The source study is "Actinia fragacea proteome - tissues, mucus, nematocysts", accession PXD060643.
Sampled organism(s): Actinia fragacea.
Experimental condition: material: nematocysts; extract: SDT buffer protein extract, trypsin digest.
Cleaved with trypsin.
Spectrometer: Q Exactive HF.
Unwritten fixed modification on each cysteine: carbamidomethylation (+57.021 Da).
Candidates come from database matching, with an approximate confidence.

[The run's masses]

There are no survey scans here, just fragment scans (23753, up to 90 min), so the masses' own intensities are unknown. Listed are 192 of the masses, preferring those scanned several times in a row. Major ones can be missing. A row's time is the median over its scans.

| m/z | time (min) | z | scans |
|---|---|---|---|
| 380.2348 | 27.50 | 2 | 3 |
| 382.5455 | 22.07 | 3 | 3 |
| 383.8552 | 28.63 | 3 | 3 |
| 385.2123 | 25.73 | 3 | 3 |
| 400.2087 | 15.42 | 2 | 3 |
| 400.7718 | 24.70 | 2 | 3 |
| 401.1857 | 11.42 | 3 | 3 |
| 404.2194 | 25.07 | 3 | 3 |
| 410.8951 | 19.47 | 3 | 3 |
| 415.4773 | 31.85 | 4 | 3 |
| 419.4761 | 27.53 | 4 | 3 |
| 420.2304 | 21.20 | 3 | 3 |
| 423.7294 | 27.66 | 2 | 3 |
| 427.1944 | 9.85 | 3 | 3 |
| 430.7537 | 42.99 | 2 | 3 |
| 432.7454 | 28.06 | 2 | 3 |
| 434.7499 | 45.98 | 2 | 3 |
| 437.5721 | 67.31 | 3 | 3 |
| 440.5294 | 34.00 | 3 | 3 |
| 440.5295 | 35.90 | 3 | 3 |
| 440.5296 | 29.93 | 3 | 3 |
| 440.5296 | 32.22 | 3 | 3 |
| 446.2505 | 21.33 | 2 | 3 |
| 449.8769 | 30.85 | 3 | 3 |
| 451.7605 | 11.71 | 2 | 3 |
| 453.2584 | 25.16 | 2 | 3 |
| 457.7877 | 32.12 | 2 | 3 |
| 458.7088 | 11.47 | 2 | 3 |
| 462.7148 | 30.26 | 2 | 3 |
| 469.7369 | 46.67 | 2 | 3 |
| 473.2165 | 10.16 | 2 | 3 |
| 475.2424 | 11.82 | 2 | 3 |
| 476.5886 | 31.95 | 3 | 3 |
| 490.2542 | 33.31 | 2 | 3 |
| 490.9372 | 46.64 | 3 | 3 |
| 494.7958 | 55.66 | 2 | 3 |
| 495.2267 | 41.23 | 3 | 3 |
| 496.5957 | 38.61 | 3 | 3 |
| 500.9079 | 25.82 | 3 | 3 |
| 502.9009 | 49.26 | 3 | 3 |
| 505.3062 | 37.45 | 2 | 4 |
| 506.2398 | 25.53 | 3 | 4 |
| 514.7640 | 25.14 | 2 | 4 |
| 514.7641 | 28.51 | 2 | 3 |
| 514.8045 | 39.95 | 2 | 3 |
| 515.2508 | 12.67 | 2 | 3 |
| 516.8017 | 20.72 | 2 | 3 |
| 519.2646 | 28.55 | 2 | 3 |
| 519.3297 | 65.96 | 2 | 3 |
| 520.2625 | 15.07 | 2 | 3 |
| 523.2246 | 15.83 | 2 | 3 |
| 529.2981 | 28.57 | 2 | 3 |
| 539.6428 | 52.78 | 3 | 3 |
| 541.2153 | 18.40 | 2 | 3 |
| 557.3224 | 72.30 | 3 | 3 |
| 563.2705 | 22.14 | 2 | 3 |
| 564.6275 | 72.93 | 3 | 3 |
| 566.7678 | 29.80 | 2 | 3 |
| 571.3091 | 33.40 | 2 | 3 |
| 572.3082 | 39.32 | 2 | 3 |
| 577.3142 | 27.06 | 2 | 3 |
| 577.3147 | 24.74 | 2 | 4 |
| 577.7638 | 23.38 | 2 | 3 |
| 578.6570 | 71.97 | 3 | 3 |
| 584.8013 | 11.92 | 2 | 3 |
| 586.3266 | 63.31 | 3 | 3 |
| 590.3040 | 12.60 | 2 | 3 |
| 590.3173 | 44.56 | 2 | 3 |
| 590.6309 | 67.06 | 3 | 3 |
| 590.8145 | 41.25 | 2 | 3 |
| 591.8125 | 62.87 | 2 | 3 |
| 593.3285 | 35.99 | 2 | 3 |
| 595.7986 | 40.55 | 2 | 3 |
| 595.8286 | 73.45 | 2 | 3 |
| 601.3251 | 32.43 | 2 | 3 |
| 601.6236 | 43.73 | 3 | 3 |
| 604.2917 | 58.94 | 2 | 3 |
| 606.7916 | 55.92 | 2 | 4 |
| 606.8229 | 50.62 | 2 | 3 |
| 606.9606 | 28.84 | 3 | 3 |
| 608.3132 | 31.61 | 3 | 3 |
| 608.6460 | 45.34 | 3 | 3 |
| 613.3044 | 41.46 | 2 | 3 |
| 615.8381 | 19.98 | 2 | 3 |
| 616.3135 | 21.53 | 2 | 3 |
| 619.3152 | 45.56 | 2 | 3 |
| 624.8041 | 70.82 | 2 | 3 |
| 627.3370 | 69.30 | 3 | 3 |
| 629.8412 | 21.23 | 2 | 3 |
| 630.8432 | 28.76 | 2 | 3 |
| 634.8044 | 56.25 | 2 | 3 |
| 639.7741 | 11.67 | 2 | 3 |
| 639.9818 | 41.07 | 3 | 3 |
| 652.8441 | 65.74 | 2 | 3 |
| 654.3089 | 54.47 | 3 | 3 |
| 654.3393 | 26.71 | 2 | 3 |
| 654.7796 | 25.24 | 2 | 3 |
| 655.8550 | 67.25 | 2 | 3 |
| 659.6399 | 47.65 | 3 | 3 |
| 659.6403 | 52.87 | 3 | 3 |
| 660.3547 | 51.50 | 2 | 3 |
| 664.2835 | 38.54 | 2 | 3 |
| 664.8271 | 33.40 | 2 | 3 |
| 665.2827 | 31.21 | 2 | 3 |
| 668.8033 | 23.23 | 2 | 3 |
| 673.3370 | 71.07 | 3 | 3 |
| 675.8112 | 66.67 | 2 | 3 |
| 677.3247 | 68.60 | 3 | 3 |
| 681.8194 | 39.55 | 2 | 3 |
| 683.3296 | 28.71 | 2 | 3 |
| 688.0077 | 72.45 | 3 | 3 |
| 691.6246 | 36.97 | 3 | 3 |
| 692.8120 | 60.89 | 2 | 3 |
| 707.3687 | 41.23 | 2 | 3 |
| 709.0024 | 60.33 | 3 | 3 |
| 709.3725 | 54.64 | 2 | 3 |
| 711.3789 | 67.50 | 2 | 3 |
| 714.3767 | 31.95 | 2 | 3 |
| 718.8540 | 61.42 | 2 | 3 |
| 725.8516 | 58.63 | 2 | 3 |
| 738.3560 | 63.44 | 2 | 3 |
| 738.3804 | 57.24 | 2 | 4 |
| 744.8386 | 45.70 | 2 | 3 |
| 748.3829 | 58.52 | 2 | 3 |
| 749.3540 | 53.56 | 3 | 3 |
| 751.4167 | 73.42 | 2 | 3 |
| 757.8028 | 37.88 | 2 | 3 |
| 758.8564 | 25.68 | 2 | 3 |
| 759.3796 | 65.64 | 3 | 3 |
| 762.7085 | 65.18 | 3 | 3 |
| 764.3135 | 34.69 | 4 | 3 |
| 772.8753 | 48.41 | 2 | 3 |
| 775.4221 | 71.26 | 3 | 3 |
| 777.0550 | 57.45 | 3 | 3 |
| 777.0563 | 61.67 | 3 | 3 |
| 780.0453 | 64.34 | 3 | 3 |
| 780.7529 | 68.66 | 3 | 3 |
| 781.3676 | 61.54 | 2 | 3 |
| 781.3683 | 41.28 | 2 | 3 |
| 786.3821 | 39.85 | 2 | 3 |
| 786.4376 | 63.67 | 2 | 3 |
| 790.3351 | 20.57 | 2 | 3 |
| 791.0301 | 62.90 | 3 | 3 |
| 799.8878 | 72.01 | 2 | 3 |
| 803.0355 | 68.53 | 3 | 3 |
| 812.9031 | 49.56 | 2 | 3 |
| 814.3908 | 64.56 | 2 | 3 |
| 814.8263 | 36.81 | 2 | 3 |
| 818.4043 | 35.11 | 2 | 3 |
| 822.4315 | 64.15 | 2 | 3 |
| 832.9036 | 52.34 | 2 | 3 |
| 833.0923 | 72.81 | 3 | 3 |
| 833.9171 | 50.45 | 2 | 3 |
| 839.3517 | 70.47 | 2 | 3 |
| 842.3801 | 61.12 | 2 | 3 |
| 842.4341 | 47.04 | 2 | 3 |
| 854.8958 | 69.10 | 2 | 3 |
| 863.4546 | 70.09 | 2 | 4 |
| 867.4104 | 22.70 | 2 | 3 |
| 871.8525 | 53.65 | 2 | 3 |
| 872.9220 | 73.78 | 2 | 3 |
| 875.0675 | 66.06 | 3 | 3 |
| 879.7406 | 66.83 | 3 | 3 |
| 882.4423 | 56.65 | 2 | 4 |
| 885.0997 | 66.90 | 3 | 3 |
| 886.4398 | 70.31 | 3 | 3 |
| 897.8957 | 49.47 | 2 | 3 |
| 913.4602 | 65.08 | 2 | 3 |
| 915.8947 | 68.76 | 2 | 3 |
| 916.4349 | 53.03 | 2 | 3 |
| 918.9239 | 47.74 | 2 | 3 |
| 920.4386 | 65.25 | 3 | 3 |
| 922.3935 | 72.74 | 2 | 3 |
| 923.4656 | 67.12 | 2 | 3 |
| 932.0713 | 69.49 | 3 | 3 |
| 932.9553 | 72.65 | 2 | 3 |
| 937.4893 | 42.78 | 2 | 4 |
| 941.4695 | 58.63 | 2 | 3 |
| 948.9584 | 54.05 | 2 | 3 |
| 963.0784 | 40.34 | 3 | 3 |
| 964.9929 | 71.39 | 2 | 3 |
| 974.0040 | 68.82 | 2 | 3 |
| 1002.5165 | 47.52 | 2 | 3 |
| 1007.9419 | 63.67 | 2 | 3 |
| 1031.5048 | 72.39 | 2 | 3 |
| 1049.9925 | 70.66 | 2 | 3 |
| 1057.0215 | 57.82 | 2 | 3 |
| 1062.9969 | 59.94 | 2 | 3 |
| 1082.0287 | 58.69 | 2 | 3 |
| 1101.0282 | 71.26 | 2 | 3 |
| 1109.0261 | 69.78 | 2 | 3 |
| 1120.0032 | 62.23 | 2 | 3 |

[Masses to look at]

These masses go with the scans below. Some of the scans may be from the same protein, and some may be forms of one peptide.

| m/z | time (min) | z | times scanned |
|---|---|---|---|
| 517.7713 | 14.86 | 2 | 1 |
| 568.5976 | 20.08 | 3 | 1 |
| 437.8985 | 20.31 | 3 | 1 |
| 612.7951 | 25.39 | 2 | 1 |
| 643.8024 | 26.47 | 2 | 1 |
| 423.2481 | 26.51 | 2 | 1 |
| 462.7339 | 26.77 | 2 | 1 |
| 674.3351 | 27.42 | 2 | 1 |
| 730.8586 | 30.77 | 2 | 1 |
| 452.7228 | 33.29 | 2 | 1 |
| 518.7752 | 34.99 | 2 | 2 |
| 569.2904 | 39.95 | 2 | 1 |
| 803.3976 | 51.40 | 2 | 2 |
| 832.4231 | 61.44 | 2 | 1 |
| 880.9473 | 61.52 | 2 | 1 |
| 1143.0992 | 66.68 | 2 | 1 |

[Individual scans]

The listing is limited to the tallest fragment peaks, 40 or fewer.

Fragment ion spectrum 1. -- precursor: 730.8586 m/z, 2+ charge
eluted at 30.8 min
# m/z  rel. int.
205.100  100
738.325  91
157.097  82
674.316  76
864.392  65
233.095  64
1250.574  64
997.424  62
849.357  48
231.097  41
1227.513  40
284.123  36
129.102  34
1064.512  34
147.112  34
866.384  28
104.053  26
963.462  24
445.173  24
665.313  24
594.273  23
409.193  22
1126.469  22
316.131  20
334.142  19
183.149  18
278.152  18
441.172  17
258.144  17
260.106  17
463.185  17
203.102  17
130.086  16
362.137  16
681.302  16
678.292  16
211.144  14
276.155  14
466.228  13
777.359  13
Ion assignments: y1 at 147.112; y2 at 276.155; y9 at 963.462; y10 at 1064.512; y12 at 1250.574; y13++ at 674.316; b2 at 211.144; y1-H2O at 129.102; y1-NH3 at 130.086; y2-H2O at 258.144; y13-H2O++ at 665.313; a2 at 183.149; int(PGE) at 284.123
ID: LPGETASVEGTE[+14.0157]EK
Confidence: 20%
Lower-ranked matches: LPGETASVE[+14.0157]GTEEK (20%)
Localization is not certain.
Source protein: Ubiquitin carboxyl-terminal hydrolase (LOC116289644, A0A6P8HA51, Actinia tenebrosa), if the peptide is right

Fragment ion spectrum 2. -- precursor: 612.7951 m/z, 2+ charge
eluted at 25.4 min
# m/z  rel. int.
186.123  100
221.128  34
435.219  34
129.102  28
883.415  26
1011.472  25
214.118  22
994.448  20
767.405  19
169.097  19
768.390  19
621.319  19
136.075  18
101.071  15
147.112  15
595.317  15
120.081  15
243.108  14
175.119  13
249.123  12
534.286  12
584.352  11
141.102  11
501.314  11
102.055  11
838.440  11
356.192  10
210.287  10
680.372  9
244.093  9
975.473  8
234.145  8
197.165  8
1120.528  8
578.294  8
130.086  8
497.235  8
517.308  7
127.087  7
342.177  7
Ion assignments: y1 at 147.112; y2 at 234.145; y4 at 435.219; y5 at 534.286; y6 at 621.319; y7 at 768.390; y8 at 883.415; y9 at 1011.472; b2 at 214.118; b3 at 342.177; y1-H2O at 129.102; y1-NH3 at 130.086; y9-NH3 at 994.448; y9-H2O++ at 497.235; a2 at 186.123; int(QD) at 244.093; imm(Q) at 101.071; imm(F) at 120.081
ID: NVQDFSVSNSK
Confidence: 99%
Source protein: Signal peptidase complex subunit 3 (LOC116291517, A0A6P8HHV1, Actinia tenebrosa)

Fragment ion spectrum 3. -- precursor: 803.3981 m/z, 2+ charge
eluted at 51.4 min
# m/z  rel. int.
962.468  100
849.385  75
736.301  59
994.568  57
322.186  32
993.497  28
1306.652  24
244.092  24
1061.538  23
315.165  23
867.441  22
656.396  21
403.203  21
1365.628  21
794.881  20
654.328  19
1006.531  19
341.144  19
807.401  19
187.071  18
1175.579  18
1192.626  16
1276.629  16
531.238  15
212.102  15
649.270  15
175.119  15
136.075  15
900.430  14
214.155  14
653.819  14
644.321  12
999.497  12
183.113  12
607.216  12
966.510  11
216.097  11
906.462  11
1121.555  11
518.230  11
Ion assignments: y7 at 867.441; y8 at 966.510; y11 at 1306.652; y11++ at 653.819; b2 at 187.071; prec-NH3++ at 794.881; imm(Y) at 136.075
ID: GEIPNEVSYEIVEK
Confidence: 55%
Lower-ranked matches: RYKACQSINYFR (5%)
More than one peptide fits the precursor and some of the fragments.
Source protein: Uncharacterized protein LOC116303895 (LOC116303895, A0A6P8IQZ9, Actinia tenebrosa), if the peptide is right

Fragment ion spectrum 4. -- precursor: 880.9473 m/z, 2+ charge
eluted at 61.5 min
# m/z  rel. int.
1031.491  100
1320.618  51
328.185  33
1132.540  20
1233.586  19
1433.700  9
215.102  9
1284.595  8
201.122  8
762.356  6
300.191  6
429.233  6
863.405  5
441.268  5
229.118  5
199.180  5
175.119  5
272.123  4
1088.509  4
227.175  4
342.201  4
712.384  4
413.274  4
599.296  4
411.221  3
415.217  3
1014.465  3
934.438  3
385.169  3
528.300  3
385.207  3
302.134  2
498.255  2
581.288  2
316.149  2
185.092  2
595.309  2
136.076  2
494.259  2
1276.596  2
Ion assignments: y1 at 175.119; y6 at 762.356; y7 at 863.405; y8 at 934.438; y9 at 1031.491; y10 at 1132.540; y11 at 1233.586; y12 at 1320.618; y13 at 1433.700; b2 at 215.102; b3 at 328.185; b4 at 441.268; b5 at 528.300; y9-NH3 at 1014.465; b7-H2O at 712.384; a3 at 300.191; a4 at 413.274; int(II-CO) at 199.180; int(IS) at 201.122; int(II) at 227.175; int(DI) at 229.118; int(DII) at 342.201; int(DIIS) at 429.233; imm(Y) at 136.076
ID: VDIISTTPATGGFYYR
Confidence: 99%
Source protein: RING-type E3 ubiquitin transferase (LOC116300724, A0A6P8IFH1, Actinia tenebrosa)

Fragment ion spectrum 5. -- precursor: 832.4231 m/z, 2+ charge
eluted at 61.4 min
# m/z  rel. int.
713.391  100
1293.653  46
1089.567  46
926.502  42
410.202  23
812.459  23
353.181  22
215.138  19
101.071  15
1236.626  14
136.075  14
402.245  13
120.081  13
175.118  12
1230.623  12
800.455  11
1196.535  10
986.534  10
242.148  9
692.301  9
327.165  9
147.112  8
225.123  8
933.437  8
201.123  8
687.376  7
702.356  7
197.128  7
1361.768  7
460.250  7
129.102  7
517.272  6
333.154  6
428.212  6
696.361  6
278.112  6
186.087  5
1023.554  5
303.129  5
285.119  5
Ion assignments: y1 at 175.118; y3 at 402.245; y4 at 517.272; y6 at 713.391; y7 at 812.459; y8 at 926.502; y9 at 1089.567; y10 at 1236.626; y11 at 1293.653; b4 at 428.212; y6-NH3 at 696.361; y12-H2O++ at 702.356; b2-H2O at 225.123; b3-H2O at 353.181; b4-H2O at 410.202; b8-H2O at 933.437; a2 at 215.138; int(QG) at 186.087; int(VP) at 197.128; int(IQ) at 242.148; int(YN) at 278.112; int(QGF) at 333.154; imm(Q) at 101.071; imm(F) at 120.081; imm(Y) at 136.075
ID: EIQGFYNVPVDNLR
Confidence: 99%
Source protein: Phosphoribosyl pyrophosphate synthase-associated protein 2-like (LOC116286589, A0A6P8H0W4, Actinia tenebrosa)

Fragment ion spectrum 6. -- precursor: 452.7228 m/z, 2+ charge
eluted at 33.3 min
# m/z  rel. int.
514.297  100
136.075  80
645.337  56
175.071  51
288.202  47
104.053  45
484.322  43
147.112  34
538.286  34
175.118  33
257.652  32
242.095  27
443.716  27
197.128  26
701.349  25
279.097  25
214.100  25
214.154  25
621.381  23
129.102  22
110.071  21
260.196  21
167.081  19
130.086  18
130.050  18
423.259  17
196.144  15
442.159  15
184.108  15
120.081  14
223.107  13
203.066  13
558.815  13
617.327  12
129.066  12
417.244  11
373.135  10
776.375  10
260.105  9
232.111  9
Ion assignments: y1 at 175.118; y2 at 288.202; y3 at 417.244; y4 at 514.297; y4++ at 257.652; y5 at 645.337; y6 at 776.375; b2 at 260.105; b2-H2O at 242.095; b3-H2O at 373.135; a2 at 232.111; prec-H2O++ at 443.716; imm(M) at 104.053
ID: QMMPEIR
Confidence: 99%
Source protein: V-type proton ATPase subunit E-like (LOC116298582, A0A6P8IBP6, Actinia tenebrosa)

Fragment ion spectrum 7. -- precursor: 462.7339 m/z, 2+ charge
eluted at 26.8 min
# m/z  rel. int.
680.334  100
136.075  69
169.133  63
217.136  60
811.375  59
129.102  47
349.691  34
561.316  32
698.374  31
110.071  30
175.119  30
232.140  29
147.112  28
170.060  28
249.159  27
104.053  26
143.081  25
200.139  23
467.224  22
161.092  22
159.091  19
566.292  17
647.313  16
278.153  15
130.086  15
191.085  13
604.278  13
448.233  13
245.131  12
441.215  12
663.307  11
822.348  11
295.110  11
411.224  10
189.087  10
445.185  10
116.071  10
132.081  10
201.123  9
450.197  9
Ion assignments: y1 at 175.119; y3 at 467.224; y4 at 566.292; y5 at 680.334; y6 at 811.375; b2 at 245.131; y3-NH3 at 450.197; y5-NH3 at 663.307; b4-NH3 at 441.215; b5-NH3 at 604.278; a2 at 217.136; imm(M) at 104.053; imm(Y) at 136.075
ID: IMNVYER
Confidence: 99%
Source protein: V-type proton ATPase subunit E-like (LOC116298582, A0A6P8IBP6, Actinia tenebrosa)

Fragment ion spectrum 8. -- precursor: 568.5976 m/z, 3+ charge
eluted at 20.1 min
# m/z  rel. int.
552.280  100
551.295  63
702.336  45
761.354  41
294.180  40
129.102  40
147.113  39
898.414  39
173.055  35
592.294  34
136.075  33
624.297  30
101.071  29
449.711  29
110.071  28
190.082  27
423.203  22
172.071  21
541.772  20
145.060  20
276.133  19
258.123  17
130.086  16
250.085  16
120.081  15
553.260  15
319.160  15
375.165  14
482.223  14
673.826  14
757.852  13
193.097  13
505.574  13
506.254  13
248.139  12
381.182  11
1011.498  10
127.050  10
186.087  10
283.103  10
Ion assignments: y1 at 147.113; y3 at 319.160; y4 at 482.223; y5 at 553.260; y6 at 624.297; y7 at 761.354; y7++ at 381.182; y8 at 898.414; y8++ at 449.711; y9 at 1011.498; y9++ at 506.254; y10++ at 541.772; y11++ at 592.294; y12++ at 673.826; y13++ at 702.336; b2 at 173.055; y1-H2O at 129.102; y1-NH3 at 130.086; y14-NH3++ at 757.852; b3-H2O at 283.103; a2 at 145.060; int(GQ) at 186.087; imm(Q) at 101.071; imm(H) at 110.071; imm(Y) at 136.075
ID: DGQGYTAIHHAAYGDK
Confidence: 99%
Source protein: RING-type E3 ubiquitin transferase (LOC116300724, A0A6P8IFH1, Actinia tenebrosa)

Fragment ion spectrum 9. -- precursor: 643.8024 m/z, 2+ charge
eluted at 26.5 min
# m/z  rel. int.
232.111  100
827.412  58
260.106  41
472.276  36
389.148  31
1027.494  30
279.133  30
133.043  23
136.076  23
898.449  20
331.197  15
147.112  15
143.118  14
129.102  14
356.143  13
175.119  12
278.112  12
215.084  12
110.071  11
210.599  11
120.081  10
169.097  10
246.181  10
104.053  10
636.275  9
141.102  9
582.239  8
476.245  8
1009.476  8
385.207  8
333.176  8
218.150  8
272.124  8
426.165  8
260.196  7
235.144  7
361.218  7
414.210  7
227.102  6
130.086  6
Ion assignments: y1 at 147.112; y2 at 246.181; y4 at 472.276; y7 at 827.412; y7++ at 414.210; y8 at 898.449; y9 at 1027.494; b2 at 260.106; b3 at 389.148; y1-H2O at 129.102; y1-NH3 at 130.086; y9-H2O at 1009.476; a1 at 133.043; a2 at 232.111; int(AP-CO) at 141.102; int(AP) at 169.097; int(PE) at 227.102; int(PEE) at 356.143; int(PEEPE) at 582.239
ID: CVEAPEEPEVK
Confidence: 99%
Source protein: Ubiquitin carboxyl-terminal hydrolase (LOC116289644, A0A6P8HA51, Actinia tenebrosa)

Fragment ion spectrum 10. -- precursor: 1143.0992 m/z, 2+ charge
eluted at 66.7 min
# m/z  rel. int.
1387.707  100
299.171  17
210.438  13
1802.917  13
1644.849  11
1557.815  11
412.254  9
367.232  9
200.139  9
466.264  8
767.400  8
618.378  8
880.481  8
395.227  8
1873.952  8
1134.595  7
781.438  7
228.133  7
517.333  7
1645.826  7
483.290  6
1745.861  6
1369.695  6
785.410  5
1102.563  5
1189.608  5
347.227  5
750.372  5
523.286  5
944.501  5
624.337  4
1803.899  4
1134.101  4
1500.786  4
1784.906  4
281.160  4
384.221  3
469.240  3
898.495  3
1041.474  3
Ion assignments: y3 at 347.227; y5 at 517.333; y6 at 618.378; y7 at 781.438; y8 at 944.501; y10 at 1102.563; y11 at 1189.608; y13 at 1387.707; y14 at 1500.786; y15 at 1557.815; y16 at 1644.849; y17 at 1745.861; y18 at 1802.917; y19 at 1873.952; b2 at 228.133; b3 at 299.171; b4 at 412.254; b5 at 483.290; b9 at 785.410; b10 at 898.495; y13-H2O at 1369.695; y18-H2O at 1784.906; b3-H2O at 281.160; b4-NH3 at 395.227; b5-NH3 at 466.264; b6-NH3 at 523.286; b7-NH3 at 624.337; b9-H2O at 767.400; b10-H2O at 880.481; a2 at 200.139; prec-H2O++ at 1134.101; prec-NH3++ at 1134.595
ID: QVALAGTSGIPTSGTYYTGLSLK
Confidence: 90%
Source protein: Lymphotoxin-alpha-like (LOC116291881, A0A6P8HGK8, Actinia tenebrosa)

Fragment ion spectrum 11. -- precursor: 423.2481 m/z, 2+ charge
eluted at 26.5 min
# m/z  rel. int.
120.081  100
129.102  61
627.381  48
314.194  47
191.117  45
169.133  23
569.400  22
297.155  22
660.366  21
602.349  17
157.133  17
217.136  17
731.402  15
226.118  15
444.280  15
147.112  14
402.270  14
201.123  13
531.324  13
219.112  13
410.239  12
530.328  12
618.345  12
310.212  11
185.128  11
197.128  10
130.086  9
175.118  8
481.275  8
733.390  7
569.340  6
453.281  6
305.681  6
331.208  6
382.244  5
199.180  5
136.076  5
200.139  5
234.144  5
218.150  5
Ion assignments: y1 at 147.112; y2 at 218.150; y4 at 402.270; y5 at 530.328; y6 at 627.381; y6++ at 314.194; b2 at 219.112; y1-H2O at 129.102; y1-NH3 at 130.086; y2-H2O at 200.139; y2-NH3 at 201.123; y6-NH3++ at 305.681; a2 at 191.117; int(AL-CO) at 157.133; int(AL) at 185.128; int(PQ) at 226.118; int(APQ) at 297.155; int(PQAL) at 410.239; int(PQALA) at 481.275; imm(F) at 120.081
ID: FAPQALAK
Confidence: 99%
Source protein: RING-type E3 ubiquitin transferase (LOC116300724, A0A6P8IFH1, Actinia tenebrosa)

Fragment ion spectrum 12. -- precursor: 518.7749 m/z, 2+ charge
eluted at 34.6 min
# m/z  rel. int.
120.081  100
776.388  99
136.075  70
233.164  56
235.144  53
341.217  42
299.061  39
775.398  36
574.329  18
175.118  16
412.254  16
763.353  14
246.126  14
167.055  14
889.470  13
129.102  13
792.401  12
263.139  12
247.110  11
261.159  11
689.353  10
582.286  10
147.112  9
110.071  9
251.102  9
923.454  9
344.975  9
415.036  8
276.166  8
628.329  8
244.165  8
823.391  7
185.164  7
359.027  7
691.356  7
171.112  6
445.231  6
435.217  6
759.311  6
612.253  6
Ion assignments: y1 at 175.118; y5 at 574.329; y6 at 689.353; y7 at 776.388; y8 at 889.470; b2 at 261.159; a2 at 233.164; imm(F) at 120.081
ID: FLSDNTLAR
Confidence: 99%
Source protein: Unconventional myosin-Ia-like isoform X1 (LOC116301549, A0A6P8IHZ6, Actinia tenebrosa)

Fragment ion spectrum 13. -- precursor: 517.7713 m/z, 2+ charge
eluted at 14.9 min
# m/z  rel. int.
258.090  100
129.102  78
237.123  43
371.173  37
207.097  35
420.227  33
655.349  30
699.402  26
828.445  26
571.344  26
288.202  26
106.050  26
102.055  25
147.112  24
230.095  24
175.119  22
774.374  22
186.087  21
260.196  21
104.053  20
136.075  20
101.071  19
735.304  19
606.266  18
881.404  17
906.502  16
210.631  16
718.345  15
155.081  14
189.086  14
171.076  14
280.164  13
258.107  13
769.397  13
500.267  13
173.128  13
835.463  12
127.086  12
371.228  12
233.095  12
Ion assignments: y1 at 106.050; y2 at 207.097; b3 at 371.228; b5 at 571.344; b6 at 699.402; b7 at 828.445; y2-H2O at 189.086; imm(Q) at 101.071; imm(E) at 102.055
ID: KLETVQETS
Confidence: 99%
Source protein: Ubiquitin carboxyl-terminal hydrolase (LOC116289644, A0A6P8HA51, Actinia tenebrosa)

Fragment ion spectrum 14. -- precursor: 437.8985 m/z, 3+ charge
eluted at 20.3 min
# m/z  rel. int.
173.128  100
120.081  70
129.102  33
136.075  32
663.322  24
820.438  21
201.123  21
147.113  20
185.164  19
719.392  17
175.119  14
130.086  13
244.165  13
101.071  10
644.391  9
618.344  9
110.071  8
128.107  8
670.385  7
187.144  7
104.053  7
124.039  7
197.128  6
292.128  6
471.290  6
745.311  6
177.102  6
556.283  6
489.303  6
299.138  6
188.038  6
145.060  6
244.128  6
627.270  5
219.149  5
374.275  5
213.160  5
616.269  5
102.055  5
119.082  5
Ion assignments: y1 at 147.113; y3 at 374.275; y4 at 489.303; y5 at 618.344; y6 at 719.392; y7 at 820.438; y10++ at 556.283; b2 at 201.123; y1-H2O at 129.102; y1-NH3 at 130.086; y4-H2O at 471.290; a2 at 173.128; int(SG) at 145.060; int(DK) at 244.128; int(SGF) at 292.128; imm(E) at 102.055; imm(F) at 120.081
ID: TVSGFTTEDKVK
Confidence: 99%
Source protein: RING-type E3 ubiquitin transferase (LOC116300724, A0A6P8IFH1, Actinia tenebrosa)

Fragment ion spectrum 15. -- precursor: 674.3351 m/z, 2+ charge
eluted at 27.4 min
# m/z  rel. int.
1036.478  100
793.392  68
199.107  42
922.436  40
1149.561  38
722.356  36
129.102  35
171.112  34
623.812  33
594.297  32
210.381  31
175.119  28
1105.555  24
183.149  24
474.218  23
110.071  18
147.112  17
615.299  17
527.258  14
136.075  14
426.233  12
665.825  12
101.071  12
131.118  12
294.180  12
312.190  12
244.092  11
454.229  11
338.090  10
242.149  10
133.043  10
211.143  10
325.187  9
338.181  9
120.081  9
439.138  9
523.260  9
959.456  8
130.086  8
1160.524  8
Ion assignments: y1 at 175.119; y4 at 523.260; y5 at 594.297; y6 at 722.356; y7 at 793.392; y8 at 922.436; y9 at 1036.478; y10 at 1149.561; y11++ at 623.812; b2 at 199.107; b3 at 312.190; b4 at 426.233; y11-NH3++ at 615.299; b3-H2O at 294.180; a2 at 171.112; prec-NH3++ at 665.825; int(PL-CO) at 183.149; int(PL) at 211.143; int(NE) at 244.092; int(PLN) at 325.187; int(PLNE) at 454.229; imm(Q) at 101.071; imm(Y) at 136.075
ID: TPLNEAQANYAR
Confidence: 99%
Source protein: Unconventional myosin-Ia-like isoform X1 (LOC116301549, A0A6P8IHZ6, Actinia tenebrosa)

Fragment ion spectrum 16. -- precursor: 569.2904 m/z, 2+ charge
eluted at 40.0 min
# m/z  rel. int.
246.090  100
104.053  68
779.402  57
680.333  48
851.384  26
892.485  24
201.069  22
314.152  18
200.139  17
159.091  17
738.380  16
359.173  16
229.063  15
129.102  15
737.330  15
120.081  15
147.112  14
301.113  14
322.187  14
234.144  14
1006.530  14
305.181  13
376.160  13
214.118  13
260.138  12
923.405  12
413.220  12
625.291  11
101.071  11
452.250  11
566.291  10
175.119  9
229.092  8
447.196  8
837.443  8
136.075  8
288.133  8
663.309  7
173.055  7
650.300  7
Ion assignments: y1 at 147.112; y2 at 234.144; y3 at 305.181; y4 at 452.250; y5 at 566.291; y6 at 680.333; y7 at 779.402; y8 at 892.485; y9 at 1006.530; b2 at 246.090; b3 at 359.173; y1-H2O at 129.102; y6-NH3 at 663.309; b2-NH3 at 229.063; int(VN) at 214.118; int(NN) at 229.092; int(NNF) at 376.160; int(NNFA) at 447.196; imm(M) at 104.053; imm(F) at 120.081
ID: MNIVNNFASK
Confidence: 99%
Source protein: RING-type E3 ubiquitin transferase (LOC116300724, A0A6P8IFH1, Actinia tenebrosa)

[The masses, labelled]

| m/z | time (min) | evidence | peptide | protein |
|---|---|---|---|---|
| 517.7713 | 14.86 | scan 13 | KLETVQETS | Ubiquitin carboxyl-terminal hydrolase (A0A6P8HA51) |
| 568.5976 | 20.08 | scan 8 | DGQGYTAIHHAAYGDK | RING-type E3 ubiquitin transferase (A0A6P8IFH1) |
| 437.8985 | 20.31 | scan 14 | TVSGFTTEDKVK | RING-type E3 ubiquitin transferase (A0A6P8IFH1) |
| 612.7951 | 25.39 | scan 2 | NVQDFSVSNSK | Signal peptidase complex subunit 3 (A0A6P8HHV1) |
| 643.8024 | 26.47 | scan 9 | CVEAPEEPEVK | Ubiquitin carboxyl-terminal hydrolase (A0A6P8HA51) |
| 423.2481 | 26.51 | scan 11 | FAPQALAK | RING-type E3 ubiquitin transferase (A0A6P8IFH1) |
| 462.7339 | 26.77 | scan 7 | IMNVYER | V-type proton ATPase subunit E-like (A0A6P8IBP6) |
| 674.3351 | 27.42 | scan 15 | TPLNEAQANYAR | Unconventional myosin-Ia-like isoform X1 (A0A6P8IHZ6) |
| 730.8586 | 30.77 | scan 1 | LPGETASVEGTE[+14.0157]EK (only a guess) | Ubiquitin carboxyl-terminal hydrolase (A0A6P8HA51), if the peptide is right |
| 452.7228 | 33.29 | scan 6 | QMMPEIR | V-type proton ATPase subunit E-like (A0A6P8IBP6) |
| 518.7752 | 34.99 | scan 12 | FLSDNTLAR | Unconventional myosin-Ia-like isoform X1 (A0A6P8IHZ6) |
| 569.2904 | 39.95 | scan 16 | MNIVNNFASK | RING-type E3 ubiquitin transferase (A0A6P8IFH1) |
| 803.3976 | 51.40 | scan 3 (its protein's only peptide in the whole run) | GEIPNEVSYEIVEK (uncertain) | Uncharacterized protein LOC116303895 (A0A6P8IQZ9), if the peptide is right (rests on one peptide) |
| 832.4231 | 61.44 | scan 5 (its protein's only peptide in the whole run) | EIQGFYNVPVDNLR | Phosphoribosyl pyrophosphate synthase-associated protein 2-like (A0A6P8H0W4) (rests on one peptide) |
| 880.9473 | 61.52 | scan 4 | VDIISTTPATGGFYYR | RING-type E3 ubiquitin transferase (A0A6P8IFH1) |
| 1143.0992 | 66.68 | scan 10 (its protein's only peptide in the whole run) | QVALAGTSGIPTSGTYYTGLSLK | Lymphotoxin-alpha-like (A0A6P8HGK8) (rests on one peptide) |

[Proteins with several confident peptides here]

- Scans 4, 8, 11, 14 and 16: 5 peptides of RING-type E3 ubiquitin transferase (LOC116300724, A0A6P8IFH1, Actinia tenebrosa). These scans cover residues 213-228, 241-252, 304-311, 500-515 and 797-806 of its 1995 residues.
- Scans 6 and 7: 2 peptides of V-type proton ATPase subunit E-like (LOC116298582, A0A6P8IBP6, Actinia tenebrosa). These scans cover residues 53-59 and 206-212 of its 226 residues.
- Scans 9 and 13: 2 peptides of Ubiquitin carboxyl-terminal hydrolase (LOC116289644, A0A6P8HA51, Actinia tenebrosa). These scans cover residues 251-261 and 492-500 of its 500 residues. Scan 1 may belong here too.
- Scans 12 and 15: 2 peptides of Unconventional myosin-Ia-like isoform X1 (LOC116301549, A0A6P8IHZ6, Actinia tenebrosa). These scans cover residues 391-402 and 550-558 of its 1126 residues.